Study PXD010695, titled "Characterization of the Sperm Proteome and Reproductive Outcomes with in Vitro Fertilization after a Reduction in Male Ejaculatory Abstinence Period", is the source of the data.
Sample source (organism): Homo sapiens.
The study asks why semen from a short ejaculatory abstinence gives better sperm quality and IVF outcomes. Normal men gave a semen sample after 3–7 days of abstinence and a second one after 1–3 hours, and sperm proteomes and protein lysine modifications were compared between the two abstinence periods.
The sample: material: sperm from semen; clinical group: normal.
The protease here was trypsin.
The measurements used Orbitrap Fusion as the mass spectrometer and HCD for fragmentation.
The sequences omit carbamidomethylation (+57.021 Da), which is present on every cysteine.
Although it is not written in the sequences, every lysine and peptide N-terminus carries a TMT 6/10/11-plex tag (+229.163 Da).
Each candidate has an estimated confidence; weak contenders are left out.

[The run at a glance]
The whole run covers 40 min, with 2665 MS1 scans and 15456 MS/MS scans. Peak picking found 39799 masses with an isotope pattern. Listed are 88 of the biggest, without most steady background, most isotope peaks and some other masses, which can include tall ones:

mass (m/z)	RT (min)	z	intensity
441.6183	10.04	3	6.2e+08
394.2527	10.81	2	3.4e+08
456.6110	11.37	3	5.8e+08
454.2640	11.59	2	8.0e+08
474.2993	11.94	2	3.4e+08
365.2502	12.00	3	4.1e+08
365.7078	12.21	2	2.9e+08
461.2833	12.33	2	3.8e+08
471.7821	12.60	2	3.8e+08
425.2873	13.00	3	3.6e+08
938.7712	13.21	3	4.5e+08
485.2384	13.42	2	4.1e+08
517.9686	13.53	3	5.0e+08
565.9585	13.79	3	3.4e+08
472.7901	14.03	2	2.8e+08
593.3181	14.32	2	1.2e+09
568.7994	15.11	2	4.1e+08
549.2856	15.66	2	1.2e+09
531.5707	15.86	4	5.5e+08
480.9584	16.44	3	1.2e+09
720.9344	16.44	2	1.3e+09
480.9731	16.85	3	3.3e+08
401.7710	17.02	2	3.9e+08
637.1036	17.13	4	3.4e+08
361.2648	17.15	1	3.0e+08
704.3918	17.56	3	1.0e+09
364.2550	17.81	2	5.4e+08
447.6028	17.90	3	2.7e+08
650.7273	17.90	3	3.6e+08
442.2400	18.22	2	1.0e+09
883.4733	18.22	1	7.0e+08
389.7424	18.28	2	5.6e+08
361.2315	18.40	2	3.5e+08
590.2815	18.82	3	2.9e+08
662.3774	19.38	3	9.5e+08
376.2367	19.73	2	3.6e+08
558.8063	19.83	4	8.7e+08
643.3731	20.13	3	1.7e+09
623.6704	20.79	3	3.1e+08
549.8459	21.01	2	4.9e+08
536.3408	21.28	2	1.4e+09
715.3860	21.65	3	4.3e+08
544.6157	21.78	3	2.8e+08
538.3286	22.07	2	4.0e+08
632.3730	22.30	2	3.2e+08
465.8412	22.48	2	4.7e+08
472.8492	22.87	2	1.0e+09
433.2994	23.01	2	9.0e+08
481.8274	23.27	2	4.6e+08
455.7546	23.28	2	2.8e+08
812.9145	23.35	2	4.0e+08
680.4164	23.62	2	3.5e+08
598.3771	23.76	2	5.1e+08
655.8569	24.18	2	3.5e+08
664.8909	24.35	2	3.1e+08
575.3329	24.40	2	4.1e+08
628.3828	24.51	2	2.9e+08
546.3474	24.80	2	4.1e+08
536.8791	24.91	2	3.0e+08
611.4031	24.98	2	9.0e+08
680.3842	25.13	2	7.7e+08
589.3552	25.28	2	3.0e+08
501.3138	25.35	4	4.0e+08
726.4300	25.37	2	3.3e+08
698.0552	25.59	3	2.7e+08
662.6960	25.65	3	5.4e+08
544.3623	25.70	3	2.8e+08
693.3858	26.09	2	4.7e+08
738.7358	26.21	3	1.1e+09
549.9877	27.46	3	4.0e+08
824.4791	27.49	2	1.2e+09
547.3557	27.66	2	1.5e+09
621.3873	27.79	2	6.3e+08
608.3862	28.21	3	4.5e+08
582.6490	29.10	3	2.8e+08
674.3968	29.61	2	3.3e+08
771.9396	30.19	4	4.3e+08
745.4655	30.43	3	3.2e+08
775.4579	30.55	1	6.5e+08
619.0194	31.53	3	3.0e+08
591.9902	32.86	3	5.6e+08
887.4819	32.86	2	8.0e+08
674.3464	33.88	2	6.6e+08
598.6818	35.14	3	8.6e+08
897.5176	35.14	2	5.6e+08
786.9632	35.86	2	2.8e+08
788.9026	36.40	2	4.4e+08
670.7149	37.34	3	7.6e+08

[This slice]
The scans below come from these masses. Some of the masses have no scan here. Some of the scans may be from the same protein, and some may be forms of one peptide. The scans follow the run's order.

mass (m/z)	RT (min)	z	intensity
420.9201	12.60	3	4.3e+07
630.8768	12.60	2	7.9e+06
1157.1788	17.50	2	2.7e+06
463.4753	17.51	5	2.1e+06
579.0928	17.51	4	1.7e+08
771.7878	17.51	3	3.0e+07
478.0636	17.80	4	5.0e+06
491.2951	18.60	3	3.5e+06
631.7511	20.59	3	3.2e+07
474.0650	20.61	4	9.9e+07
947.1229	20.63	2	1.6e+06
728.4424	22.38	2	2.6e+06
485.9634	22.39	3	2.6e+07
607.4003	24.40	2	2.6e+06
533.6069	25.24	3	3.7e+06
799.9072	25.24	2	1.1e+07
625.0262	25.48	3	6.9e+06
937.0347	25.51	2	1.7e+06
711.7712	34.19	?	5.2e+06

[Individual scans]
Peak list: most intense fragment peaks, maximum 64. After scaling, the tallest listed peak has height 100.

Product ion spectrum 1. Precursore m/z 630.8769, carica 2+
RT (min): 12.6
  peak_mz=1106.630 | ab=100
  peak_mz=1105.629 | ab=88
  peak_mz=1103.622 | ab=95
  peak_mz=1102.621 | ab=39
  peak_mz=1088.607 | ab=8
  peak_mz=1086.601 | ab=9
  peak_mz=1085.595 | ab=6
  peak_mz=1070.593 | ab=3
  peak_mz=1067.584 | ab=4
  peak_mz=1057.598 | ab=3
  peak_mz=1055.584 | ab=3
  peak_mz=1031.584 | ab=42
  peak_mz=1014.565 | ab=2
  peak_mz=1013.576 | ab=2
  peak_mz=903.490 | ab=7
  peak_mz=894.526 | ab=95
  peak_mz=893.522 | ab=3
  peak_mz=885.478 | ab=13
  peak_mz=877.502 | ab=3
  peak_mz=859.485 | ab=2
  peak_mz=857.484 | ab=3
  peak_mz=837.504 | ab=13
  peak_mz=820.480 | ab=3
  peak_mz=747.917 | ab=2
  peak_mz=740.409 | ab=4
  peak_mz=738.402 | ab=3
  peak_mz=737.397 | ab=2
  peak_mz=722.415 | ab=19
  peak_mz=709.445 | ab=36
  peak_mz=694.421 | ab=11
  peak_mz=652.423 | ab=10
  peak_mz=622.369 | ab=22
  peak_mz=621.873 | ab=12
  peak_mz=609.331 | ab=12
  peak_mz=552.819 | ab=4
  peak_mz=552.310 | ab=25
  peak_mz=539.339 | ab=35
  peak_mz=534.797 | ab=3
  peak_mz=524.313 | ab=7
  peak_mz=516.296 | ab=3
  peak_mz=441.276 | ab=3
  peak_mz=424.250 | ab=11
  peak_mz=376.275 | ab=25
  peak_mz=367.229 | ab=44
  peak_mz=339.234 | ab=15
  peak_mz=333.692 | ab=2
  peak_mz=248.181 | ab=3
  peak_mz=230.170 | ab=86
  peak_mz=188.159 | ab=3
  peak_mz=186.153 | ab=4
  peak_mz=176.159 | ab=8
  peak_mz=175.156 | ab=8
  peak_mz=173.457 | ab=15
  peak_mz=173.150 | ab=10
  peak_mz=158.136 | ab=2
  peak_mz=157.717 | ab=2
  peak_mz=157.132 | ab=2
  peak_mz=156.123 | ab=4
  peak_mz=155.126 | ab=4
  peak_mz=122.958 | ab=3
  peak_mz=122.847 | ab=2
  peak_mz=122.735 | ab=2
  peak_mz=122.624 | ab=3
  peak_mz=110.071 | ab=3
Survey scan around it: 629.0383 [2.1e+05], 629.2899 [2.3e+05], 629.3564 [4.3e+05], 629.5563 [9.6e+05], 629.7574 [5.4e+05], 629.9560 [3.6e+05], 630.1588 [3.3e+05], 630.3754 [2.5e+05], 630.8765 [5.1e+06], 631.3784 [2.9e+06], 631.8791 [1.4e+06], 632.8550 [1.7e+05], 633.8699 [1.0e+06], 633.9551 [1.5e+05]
Leading candidate: HGQGIYK, confident
From: Radial spoke head 1 homolog (RSPH1, Q8WYR4)
Marked peaks:
ion	m/z
y6	894.526
intact tag	230.170
b1	367.229
y4	709.445
y2	539.339
b3	552.310
y1	376.275
prec-NH3++	622.369
b5	722.415
a1	339.234
b6	885.478
y5	837.504
prec-H2O++	621.873
b4	609.331
a5	694.421
b2	424.250
y3	652.423
a3	524.313
a6	857.484
y6-NH3	877.502
H immonium	110.071
y5-NH3	820.480

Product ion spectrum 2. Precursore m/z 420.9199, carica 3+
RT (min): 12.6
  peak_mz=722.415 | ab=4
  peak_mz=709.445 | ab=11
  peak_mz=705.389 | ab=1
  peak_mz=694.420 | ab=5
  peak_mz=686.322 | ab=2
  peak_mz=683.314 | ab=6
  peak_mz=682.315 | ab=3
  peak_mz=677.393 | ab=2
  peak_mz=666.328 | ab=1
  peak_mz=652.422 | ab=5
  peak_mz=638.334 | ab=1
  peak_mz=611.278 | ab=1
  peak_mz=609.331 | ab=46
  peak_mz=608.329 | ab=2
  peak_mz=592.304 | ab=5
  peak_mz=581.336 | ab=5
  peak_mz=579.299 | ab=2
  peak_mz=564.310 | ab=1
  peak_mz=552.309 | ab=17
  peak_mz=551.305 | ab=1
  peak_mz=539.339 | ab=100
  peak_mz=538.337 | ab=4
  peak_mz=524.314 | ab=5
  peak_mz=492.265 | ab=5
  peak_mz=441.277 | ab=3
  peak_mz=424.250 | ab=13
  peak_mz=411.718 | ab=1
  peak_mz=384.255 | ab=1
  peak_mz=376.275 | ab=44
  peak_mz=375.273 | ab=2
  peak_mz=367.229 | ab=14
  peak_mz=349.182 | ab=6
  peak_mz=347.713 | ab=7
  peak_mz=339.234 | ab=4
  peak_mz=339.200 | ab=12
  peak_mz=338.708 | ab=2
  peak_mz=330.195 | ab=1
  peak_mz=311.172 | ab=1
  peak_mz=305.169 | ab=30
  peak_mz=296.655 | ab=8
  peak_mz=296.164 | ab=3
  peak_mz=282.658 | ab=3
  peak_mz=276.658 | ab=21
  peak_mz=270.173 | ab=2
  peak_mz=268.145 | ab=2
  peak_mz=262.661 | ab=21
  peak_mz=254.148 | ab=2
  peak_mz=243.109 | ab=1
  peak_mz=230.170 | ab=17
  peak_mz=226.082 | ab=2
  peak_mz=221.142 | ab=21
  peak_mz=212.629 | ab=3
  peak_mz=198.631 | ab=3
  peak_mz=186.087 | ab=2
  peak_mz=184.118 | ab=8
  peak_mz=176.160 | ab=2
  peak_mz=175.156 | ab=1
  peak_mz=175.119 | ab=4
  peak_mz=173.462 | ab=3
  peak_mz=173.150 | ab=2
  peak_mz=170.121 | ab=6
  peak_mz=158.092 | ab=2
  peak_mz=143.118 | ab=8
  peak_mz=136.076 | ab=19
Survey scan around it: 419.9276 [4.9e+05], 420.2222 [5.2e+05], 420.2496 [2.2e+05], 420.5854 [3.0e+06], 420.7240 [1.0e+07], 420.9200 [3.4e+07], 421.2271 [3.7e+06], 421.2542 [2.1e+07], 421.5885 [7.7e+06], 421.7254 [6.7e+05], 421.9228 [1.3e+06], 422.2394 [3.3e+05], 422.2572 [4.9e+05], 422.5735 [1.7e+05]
Same neutral mass as scan 1, in a different charge state and at about the same time. Shared peaks include scan 1's b2, b3, b4, b5, y1, y2, y3 and y4.
Leading candidate: HGQGIYK, confident
From: Radial spoke head 1 homolog (RSPH1, Q8WYR4)
Marked peaks:
ion	m/z
y2	539.339
b4	609.331
y1	376.275
b4++	305.169
b3++	276.658
Y immonium	136.076
b3	552.309
intact tag	230.170
b1	367.229
b2	424.250
y4	709.445
b1++	184.118
b4-NH3++	296.655
y3	652.422
a4	581.336
b4-NH3	592.304
a5	694.420
a3	524.314
b5	722.415
a1	339.234
b2++	212.629
b4-H2O++	296.164
y2++	270.173
int. GQ-CO	158.092
int. GQ	186.087
b3-NH3++	268.145
b5-NH3	705.389
int. GQG	243.109

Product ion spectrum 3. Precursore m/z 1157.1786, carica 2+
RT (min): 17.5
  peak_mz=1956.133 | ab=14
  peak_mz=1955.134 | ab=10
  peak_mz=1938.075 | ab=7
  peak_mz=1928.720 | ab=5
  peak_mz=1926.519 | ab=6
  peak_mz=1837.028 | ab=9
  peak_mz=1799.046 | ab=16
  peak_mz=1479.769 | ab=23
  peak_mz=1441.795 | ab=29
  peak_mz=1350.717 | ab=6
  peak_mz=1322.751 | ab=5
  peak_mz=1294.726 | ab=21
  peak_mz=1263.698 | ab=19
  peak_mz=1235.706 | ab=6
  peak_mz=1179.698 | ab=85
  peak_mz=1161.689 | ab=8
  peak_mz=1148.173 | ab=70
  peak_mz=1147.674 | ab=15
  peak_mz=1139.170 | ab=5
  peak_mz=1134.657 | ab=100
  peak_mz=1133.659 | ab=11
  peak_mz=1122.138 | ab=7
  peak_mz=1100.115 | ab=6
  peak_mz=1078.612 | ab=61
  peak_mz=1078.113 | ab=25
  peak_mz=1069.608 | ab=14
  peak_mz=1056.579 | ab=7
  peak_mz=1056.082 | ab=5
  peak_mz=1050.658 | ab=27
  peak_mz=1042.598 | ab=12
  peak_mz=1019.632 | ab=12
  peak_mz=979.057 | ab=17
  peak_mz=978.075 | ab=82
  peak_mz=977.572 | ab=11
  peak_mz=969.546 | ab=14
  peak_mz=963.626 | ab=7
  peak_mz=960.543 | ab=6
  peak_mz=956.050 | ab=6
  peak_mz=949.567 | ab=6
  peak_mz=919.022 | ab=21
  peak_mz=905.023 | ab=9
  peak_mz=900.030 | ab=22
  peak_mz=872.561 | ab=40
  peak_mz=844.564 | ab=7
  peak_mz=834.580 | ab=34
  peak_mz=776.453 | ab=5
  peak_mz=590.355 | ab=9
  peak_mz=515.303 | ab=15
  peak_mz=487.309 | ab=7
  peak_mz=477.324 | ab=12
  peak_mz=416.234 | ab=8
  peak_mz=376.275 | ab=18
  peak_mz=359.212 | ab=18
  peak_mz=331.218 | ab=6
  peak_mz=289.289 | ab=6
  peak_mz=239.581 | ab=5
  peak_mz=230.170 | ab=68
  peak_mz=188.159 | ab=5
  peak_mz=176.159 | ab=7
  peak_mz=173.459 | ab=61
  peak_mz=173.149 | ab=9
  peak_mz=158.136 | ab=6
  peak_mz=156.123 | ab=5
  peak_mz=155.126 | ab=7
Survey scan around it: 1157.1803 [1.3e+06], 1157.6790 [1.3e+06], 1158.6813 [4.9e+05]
Leading candidate: EGVKFDESEKTK, confident
From: Endoplasmin (HSP90B1, P14625)
Marked peaks:
ion	m/z
b6	1134.657
y6	1179.698
y11++	978.075
prec-H2O++	1148.173
intact tag	230.170
b4	872.561
y3	834.580
y8	1441.795
y5	1050.658
b9	1479.769
y9++	900.030
y7	1294.726
b10++	919.022
b7	1263.698
b1	359.212
y1	376.275
y9	1799.046
b3	515.303
y11 isotope	1956.133
b11++	969.546
b5	1019.632
y2	477.324
y11	1955.134
b10	1837.028
y6++	590.355
y6-H2O	1161.689
b2	416.234
y4	963.626
b11	1938.075
a4	844.564
a3	487.309
a7	1235.706
y10++	949.567
b8	1350.717
b11-H2O++	960.543
a1	331.218

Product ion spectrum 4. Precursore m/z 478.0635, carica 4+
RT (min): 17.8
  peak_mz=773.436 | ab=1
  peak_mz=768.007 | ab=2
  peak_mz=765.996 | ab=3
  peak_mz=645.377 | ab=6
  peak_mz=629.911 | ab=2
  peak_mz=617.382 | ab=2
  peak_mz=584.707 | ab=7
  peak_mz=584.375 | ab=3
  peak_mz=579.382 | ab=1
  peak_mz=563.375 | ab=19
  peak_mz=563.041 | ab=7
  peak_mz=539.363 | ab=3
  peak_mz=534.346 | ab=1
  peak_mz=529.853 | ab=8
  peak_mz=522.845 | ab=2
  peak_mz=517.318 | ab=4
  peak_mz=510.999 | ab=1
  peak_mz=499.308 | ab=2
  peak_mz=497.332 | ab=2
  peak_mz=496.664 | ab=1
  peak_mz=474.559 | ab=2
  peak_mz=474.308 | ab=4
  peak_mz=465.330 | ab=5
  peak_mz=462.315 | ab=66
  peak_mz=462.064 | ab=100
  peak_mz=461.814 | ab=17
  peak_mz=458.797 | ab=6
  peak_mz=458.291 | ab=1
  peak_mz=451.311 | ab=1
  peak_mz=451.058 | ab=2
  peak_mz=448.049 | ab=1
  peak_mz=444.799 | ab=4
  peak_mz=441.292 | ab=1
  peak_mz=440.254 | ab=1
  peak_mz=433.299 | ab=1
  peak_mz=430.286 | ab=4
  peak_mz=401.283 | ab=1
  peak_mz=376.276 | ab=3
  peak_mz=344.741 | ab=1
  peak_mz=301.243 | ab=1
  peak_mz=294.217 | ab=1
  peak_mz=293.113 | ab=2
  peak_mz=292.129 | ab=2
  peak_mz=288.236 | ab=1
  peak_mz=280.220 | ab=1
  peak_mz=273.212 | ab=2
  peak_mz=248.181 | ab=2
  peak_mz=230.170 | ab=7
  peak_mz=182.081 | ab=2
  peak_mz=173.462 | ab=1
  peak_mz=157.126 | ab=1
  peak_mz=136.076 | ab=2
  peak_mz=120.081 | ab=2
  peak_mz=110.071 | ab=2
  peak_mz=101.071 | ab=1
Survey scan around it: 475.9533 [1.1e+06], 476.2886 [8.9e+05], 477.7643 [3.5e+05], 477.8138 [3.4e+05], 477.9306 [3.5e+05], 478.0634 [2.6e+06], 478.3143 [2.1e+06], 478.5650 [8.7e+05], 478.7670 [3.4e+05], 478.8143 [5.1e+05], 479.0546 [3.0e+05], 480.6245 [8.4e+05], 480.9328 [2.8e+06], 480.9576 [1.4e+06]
Leading candidate: KTLDM[Oxidation]IKK, probable
From: Endoplasmin (HSP90B1, P14625) (or a close relative)
Marked peaks:
ion	m/z
prec-CH4SO++++	462.064
prec-CH4SO++++ isotope	462.315
intact tag	230.170
b4++	458.797
y4-CH4SO++	465.330
y1	376.276
y4++	497.332
b1++	294.217
b3++	401.283
b2++	344.741

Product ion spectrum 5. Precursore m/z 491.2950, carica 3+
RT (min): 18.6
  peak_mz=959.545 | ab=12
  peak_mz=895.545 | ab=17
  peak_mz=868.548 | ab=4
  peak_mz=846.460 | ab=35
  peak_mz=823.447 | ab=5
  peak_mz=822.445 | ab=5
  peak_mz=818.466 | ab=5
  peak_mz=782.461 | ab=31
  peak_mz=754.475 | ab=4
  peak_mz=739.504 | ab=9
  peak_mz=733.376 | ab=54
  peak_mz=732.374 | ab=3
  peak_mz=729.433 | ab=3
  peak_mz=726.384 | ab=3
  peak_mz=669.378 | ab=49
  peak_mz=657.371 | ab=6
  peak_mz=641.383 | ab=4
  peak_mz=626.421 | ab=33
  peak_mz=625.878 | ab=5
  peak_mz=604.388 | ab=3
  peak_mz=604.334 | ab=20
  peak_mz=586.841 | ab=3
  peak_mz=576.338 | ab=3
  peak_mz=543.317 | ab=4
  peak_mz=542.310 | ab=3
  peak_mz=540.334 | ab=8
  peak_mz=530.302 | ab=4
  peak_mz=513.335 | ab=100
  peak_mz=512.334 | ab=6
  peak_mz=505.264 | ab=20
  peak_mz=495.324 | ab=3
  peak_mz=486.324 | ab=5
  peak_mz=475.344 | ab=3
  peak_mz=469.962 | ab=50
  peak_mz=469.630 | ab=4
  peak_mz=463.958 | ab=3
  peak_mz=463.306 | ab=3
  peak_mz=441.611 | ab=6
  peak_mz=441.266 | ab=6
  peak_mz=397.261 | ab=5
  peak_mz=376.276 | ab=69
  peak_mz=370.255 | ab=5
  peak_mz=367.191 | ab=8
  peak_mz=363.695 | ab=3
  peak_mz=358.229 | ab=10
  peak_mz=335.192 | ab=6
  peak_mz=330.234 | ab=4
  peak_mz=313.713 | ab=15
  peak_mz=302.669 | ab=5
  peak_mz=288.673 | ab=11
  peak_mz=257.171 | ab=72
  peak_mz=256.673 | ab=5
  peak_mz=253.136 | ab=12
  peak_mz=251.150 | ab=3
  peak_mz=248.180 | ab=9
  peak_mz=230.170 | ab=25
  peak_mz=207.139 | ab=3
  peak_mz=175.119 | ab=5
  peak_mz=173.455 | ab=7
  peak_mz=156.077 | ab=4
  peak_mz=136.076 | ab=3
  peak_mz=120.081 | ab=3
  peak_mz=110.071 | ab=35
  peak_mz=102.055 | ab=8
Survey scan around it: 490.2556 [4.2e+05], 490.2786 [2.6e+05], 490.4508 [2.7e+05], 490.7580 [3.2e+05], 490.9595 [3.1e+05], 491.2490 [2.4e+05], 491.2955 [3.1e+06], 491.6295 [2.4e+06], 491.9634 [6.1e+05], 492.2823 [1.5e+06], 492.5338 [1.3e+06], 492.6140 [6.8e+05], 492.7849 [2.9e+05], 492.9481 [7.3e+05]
Leading candidate: QM[Oxidation]VEILHK, confident
From: Glutaredoxin-3 (GLRX3, O76003)
Marked peaks:
ion	m/z
y2	513.335
y2++	257.171
y1	376.276
b4	733.376
prec-CH4SO+++	469.962
b4-CH4SO	669.378
H immonium	110.071
b5	846.460
y3	626.421
b5-CH4SO	782.461
intact tag	230.170
b2	505.264
b3	604.334
b6-CH4SO	895.545
y3++	313.713
b6	959.545
b1	358.229
y4	739.504
E immonium	102.055
b3-CH4SO	540.334
b2-CH4SO	441.266
a5	818.466
y4++	370.255
y5	868.548
a1	330.234
a3	576.338
int. LH	251.150
y2-H2O	495.324

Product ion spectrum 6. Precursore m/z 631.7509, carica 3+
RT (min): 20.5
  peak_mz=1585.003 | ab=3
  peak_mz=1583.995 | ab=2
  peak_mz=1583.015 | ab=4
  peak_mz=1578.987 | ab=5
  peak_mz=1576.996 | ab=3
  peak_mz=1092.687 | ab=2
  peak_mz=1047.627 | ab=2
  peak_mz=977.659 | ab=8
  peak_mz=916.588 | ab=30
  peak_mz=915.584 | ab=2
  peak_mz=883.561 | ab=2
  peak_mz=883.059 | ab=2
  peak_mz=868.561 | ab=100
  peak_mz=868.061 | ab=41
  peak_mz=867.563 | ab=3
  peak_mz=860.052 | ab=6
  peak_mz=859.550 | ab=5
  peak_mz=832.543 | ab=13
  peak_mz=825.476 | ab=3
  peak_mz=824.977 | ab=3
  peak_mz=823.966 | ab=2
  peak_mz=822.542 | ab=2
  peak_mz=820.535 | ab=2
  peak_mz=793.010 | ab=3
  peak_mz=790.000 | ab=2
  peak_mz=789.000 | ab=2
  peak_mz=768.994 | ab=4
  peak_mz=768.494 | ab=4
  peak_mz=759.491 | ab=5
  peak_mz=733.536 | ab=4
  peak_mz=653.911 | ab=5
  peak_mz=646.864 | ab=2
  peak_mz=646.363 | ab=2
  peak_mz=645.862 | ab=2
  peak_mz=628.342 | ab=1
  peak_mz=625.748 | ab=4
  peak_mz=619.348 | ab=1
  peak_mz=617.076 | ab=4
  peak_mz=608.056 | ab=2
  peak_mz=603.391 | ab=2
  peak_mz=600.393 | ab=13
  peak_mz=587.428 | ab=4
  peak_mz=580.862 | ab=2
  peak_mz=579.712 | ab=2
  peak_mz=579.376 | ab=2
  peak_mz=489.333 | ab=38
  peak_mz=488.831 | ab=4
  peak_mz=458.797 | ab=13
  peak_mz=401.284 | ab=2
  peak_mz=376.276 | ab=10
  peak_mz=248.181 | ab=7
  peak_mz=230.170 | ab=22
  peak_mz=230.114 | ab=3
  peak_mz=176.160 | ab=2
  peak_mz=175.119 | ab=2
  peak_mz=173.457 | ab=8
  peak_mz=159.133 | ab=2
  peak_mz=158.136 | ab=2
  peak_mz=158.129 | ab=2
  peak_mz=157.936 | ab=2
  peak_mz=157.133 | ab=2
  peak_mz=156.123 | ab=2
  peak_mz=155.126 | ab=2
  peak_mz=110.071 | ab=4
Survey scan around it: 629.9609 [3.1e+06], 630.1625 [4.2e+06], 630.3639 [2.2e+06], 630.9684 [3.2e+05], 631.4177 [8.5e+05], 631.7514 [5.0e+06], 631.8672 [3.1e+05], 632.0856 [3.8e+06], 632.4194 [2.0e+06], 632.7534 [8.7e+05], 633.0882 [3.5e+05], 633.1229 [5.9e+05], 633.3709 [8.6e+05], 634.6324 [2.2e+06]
Relative to scan 4, this peptide measures about 15.99 Da lighter. Shared peaks include that scan's b3++, b4++ and y1. Shifted by that mass, divided by the ion's charge: scan 4's y4++ to 489.333.
Leading candidate: KTLDMIKK, confident
From: Endoplasmin (HSP90B1, P14625) (or a close relative)
Marked peaks:
ion	m/z
y4++	489.333
b4	916.588
intact tag	230.170
b4++	458.797
y1	376.276
y4	977.659
b7++	759.491
y7++	653.911
y2	733.536
prec-H2O+++	625.748
b1	587.428
b5	1047.627
y5	1092.687
b6++	580.862
b3++	401.284
y6++	603.391

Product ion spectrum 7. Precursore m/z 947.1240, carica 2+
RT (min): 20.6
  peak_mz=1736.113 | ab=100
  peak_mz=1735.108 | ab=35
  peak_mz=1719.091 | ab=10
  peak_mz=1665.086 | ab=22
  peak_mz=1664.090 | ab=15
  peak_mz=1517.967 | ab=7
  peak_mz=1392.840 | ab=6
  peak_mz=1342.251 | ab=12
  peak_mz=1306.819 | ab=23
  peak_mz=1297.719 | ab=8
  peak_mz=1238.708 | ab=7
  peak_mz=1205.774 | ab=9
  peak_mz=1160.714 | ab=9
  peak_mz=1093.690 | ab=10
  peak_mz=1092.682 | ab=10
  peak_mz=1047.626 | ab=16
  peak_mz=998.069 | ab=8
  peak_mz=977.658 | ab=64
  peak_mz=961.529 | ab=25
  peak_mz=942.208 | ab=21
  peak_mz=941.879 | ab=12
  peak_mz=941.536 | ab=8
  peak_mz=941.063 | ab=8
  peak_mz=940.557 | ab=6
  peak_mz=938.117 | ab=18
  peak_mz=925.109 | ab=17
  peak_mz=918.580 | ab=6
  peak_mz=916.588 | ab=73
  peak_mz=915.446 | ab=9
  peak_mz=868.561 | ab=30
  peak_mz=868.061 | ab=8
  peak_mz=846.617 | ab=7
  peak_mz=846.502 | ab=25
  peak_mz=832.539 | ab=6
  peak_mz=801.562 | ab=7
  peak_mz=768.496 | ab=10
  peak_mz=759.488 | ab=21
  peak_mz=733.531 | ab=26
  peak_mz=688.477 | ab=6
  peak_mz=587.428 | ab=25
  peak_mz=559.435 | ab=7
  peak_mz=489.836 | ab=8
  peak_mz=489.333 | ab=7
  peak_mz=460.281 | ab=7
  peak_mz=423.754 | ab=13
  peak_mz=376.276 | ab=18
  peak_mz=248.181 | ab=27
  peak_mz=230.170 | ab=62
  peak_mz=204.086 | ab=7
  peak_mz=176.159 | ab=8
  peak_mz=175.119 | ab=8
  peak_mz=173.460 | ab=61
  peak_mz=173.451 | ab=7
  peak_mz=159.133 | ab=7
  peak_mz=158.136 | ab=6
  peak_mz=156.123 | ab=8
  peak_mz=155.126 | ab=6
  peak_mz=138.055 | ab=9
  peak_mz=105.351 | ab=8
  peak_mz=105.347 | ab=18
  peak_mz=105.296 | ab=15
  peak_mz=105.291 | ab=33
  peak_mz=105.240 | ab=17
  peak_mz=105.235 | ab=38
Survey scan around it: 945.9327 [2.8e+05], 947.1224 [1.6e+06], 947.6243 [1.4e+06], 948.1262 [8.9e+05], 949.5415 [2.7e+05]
Same neutral mass as scan 6, at another charge and at about the same time. Shared peaks include scan 6's b4, b5, b7++, y1, y2, y4, y4++ and y5.
Leading candidate: KTLDMIKK, confident
From: Endoplasmin (HSP90B1, P14625) (or a close relative)
Marked peaks:
ion	m/z
b4	916.588
y4	977.658
intact tag	230.170
y2	733.531
b1	587.428
y7	1306.819
b7++	759.488
prec-H2O++	938.117
y1	376.276
b5	1047.626
y5 isotope	1093.690
y5	1092.682
b6	1160.714
y6	1205.774
y4++ isotope	489.836
a1	559.435
b3	801.562
b7	1517.967
y3	846.617
y4++	489.333
b2	688.477

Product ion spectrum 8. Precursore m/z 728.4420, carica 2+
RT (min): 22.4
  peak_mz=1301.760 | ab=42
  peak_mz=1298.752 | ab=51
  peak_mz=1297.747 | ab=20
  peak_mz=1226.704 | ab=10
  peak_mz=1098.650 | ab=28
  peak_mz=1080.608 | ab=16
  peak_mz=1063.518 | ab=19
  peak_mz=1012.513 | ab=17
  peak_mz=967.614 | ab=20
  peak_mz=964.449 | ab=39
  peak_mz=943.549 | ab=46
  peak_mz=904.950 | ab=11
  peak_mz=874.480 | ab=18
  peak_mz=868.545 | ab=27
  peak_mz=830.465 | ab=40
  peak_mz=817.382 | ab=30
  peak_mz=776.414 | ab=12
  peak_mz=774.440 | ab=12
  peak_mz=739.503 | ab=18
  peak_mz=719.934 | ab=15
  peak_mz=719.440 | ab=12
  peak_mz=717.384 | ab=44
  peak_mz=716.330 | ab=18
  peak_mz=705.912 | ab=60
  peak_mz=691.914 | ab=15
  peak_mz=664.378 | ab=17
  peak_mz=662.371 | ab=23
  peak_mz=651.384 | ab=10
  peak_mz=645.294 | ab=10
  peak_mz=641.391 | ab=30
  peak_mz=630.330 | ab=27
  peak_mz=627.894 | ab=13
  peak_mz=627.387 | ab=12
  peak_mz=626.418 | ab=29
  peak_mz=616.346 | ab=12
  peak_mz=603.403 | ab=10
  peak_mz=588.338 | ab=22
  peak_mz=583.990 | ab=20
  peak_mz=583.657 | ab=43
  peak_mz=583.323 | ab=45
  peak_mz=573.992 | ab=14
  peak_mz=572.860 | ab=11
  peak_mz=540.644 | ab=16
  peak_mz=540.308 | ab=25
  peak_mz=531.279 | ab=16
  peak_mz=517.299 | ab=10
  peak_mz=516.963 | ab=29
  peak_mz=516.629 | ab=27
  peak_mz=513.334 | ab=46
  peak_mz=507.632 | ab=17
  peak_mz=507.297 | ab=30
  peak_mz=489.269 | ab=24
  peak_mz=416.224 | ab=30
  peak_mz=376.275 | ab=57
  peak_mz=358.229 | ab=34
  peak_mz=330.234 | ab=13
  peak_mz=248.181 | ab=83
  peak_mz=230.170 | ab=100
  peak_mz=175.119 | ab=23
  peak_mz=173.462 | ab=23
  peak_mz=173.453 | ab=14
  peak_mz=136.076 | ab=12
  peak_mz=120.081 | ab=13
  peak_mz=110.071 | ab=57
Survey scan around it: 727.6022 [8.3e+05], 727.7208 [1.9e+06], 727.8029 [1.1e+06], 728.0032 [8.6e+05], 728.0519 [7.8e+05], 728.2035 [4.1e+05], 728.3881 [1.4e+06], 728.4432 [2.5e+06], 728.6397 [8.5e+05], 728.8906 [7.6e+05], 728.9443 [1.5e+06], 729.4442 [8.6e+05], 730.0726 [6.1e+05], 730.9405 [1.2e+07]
Against scan 5, this peptide measures about 15.99 Da lighter. The peaks in common include scan 5's b1, y1, y2, y3, y4 and y5. Shifted by that mass: scan 5's b2 to 489.269, b3 to 588.338, b4 to 717.384, b5 to 830.465, b6 to 943.549.
Leading candidate: QMVEILHK, confident
From: Glutaredoxin-3 (GLRX3, O76003)
Marked peaks:
ion	m/z
intact tag	230.170
H immonium	110.071
y1	376.275
y2	513.334
b6	943.549
b4	717.384
b5	830.465
b1	358.229
y3	626.418
y7	1098.650
y5	868.545
b2	489.269
b3	588.338
y6	967.614
y4	739.503
b7	1080.608
prec-NH3++	719.934
a1	330.234
prec-H2O++	719.440

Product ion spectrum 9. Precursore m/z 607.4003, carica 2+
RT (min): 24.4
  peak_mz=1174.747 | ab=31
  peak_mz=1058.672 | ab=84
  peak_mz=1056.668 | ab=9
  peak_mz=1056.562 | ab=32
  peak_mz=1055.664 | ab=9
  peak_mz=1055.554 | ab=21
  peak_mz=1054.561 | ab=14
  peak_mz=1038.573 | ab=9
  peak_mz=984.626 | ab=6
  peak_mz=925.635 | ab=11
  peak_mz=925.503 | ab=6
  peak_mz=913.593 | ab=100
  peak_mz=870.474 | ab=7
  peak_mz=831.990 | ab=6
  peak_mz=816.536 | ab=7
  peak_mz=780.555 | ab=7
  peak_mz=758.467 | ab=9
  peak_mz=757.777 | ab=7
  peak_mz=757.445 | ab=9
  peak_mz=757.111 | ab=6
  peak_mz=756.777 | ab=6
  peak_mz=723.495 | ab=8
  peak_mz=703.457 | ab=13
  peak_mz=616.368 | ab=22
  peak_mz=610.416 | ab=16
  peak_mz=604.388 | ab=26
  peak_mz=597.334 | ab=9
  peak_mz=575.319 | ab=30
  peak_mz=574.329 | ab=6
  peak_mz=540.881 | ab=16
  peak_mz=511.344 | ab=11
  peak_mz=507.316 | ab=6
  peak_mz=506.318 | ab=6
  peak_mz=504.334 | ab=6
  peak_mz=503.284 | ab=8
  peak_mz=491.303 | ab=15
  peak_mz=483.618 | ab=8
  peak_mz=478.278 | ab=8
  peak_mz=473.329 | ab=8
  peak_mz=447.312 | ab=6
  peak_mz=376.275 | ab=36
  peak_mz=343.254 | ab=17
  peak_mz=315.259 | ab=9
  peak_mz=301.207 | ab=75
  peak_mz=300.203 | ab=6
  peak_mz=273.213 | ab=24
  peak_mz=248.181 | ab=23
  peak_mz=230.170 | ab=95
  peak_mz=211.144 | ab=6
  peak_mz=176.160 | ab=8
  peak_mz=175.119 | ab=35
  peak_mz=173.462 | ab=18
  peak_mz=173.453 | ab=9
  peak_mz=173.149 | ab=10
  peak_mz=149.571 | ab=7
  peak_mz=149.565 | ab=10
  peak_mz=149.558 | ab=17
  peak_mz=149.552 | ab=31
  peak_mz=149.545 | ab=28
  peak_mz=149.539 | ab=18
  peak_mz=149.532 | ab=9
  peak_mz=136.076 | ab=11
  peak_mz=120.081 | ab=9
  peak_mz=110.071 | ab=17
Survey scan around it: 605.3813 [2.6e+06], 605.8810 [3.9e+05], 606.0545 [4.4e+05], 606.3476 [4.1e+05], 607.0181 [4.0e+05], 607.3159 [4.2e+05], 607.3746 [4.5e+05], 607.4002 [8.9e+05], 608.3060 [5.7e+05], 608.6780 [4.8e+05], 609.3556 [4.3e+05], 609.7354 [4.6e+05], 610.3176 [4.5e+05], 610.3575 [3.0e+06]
Leading candidate: APLVLKD, confident
From: Parkinson disease protein 7 (PARK7, Q99497)
Marked peaks:
ion	m/z
y6	913.593
intact tag	230.170
b1	301.207
y3	604.388
a1	273.213
b4	610.416
b6++	540.881
y2	491.303
y4	703.457
b3	511.344
b5	723.495
int. PLVLK	780.555
y5	816.536

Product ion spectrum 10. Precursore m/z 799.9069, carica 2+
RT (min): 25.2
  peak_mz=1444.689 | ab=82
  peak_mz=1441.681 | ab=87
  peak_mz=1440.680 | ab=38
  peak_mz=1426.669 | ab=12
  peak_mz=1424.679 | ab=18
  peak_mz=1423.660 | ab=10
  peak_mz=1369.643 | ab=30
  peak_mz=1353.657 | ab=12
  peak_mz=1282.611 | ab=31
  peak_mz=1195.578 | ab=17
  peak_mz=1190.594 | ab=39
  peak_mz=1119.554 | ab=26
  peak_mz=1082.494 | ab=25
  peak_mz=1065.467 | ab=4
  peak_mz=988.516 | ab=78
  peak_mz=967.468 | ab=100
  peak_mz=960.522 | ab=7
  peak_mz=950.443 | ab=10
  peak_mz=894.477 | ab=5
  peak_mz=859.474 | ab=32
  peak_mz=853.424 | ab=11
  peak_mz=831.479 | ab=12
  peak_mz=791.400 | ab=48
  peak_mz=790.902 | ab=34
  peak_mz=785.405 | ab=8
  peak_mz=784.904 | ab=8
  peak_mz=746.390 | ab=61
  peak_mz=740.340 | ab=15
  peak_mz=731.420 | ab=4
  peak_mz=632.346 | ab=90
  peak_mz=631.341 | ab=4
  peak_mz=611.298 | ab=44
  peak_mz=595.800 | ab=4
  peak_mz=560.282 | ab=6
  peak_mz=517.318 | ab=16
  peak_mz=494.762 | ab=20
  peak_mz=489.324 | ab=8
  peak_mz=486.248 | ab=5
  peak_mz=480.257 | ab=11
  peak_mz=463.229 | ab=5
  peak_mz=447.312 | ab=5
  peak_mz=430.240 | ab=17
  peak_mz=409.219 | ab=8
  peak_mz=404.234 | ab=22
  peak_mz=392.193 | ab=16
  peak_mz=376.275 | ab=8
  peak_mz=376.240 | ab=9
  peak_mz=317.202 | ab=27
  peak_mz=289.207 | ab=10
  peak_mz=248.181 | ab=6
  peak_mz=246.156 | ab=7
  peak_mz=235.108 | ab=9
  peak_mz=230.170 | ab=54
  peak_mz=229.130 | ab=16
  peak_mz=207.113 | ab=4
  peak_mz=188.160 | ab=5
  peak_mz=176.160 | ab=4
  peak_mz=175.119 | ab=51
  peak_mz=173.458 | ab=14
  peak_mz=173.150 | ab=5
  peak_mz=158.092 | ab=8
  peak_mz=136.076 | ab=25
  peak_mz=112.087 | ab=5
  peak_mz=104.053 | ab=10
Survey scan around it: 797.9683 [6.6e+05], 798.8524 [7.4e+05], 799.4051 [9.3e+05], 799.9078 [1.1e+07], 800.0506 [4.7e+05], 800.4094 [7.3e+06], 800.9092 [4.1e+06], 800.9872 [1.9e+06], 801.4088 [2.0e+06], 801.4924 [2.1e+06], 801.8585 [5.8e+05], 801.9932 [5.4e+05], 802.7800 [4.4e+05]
Leading candidate: SSLDNIEMAYAR, confident
From: Nuclear pore complex protein Nup93 (NUP93, Q8N1F7)
Marked peaks:
ion	m/z
y8	967.468
b4	632.346
b7	988.516
b5	746.390
intact tag	230.170
y1	175.119
prec-NH3++	791.400
y5	611.298
b9	1190.594
prec-H2O++	790.902
b6	859.474
y11	1282.611
b1	317.202
b8	1119.554
y9	1082.494
Y immonium	136.076
b2	404.234
y10	1195.578
y3-NH3	392.193
y2-NH3	229.130
b3	517.318
y6	740.340
b10	1353.657
a6	831.479
y7	853.424
y4	480.257
y8-NH3	950.443
a1	289.207
M immonium	104.053
a2	376.240
int. AY	235.108
a3	489.324
y1-NH3	158.092
y3	409.219
y2	246.156
a7	960.522
R-NH3 immonium	112.087
y4-NH3	463.229
y9-NH3	1065.467
int. AY-CO	207.113

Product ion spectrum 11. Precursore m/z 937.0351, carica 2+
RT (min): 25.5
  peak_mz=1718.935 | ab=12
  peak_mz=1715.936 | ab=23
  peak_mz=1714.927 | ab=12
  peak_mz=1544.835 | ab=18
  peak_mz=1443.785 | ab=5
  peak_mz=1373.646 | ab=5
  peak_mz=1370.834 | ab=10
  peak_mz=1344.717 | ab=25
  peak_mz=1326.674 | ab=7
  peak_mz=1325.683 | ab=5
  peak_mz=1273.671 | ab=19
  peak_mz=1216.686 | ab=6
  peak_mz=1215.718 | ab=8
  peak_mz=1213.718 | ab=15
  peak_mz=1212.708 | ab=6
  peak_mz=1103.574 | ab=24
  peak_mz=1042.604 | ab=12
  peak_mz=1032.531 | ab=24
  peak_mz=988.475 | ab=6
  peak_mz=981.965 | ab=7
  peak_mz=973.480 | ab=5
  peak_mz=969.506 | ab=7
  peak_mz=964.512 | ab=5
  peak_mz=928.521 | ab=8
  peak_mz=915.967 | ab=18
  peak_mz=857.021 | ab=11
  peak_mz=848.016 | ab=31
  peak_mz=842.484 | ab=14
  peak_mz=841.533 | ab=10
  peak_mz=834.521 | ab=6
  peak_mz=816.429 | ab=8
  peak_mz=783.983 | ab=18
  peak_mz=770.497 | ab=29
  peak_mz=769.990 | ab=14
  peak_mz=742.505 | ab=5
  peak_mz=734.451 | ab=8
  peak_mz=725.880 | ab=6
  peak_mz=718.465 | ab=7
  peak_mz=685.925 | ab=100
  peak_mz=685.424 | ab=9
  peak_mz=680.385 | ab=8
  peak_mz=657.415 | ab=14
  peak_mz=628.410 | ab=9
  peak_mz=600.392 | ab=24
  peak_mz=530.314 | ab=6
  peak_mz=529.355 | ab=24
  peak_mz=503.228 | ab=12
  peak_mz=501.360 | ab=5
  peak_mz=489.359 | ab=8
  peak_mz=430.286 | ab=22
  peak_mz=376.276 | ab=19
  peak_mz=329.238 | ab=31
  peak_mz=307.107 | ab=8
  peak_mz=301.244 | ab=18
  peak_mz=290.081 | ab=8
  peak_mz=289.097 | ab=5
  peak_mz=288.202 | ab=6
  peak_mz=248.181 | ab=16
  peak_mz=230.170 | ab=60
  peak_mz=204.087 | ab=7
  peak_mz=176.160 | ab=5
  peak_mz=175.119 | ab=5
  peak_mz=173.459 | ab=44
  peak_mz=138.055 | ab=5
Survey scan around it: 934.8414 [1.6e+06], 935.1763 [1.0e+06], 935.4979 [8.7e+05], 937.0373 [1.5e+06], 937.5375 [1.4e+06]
Leading candidate: VTVAGLAGKDPVQC, confident
From: Parkinson disease protein 7 (PARK7, Q99497)
Marked peaks:
ion	m/z
b10++	685.925
intact tag	230.170
b1	329.238
b13++	848.016
b6	770.497
y11	1344.717
b3	529.355
b4	600.392
y7	1032.531
y8	1103.574
b2	430.286
y10	1273.671
b12++	783.983
y13	1544.835
a1	301.244
b5	657.415
y4	503.228
b7	841.533
b10	1370.834
b9++	628.410
prec-NH3++	928.521
b11++	734.451
y2-NH3	290.081
y2	307.107
int. GKD	530.314
y2-H2O	289.097
a3	501.360
a6	742.505
y12	1443.785

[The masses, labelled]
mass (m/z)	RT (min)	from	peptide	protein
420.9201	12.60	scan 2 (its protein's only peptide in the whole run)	HGQGIYK	RSPH1 (rests on one peptide)
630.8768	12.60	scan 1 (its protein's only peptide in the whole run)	HGQGIYK	RSPH1 (rests on one peptide)
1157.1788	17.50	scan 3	EGVKFDESEKTK	HSP90B1
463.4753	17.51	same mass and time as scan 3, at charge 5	EGVKFDESEKTK	HSP90B1
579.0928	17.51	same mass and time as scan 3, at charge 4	EGVKFDESEKTK	HSP90B1
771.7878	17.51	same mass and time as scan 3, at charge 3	EGVKFDESEKTK	HSP90B1
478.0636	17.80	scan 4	KTLDM[Oxidation]IKK	HSP90B1 (or a close relative)
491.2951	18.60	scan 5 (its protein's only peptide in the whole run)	QM[Oxidation]VEILHK	GLRX3 (rests on one peptide)
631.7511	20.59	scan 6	KTLDMIKK	HSP90B1 (or a close relative)
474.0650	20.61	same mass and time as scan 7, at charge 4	KTLDMIKK	HSP90B1 (or a close relative)
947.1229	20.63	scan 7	KTLDMIKK	HSP90B1 (or a close relative)
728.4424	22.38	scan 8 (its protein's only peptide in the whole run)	QMVEILHK	GLRX3 (rests on one peptide)
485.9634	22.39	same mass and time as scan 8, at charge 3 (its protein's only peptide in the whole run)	QMVEILHK	GLRX3 (rests on one peptide)
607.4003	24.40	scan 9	APLVLKD	PARK7
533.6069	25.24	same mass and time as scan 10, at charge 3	SSLDNIEMAYAR	NUP93
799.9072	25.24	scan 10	SSLDNIEMAYAR	NUP93
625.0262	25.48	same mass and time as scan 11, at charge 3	VTVAGLAGKDPVQC	PARK7
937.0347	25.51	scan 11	VTVAGLAGKDPVQC	PARK7
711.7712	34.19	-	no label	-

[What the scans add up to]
- Scans 3, 4, 6 and 7: 2 peptides of Endoplasmin (HSP90B1, P14625). These scans cover residues 467-474 and 594-605 of its 803 residues. 1 of the peptides could also come from a close relative.
- Scans 9 and 11: 2 peptides of Parkinson disease protein 7 (PARK7, Q99497). These scans cover residues 33-46 and 183-189 of its 189 residues.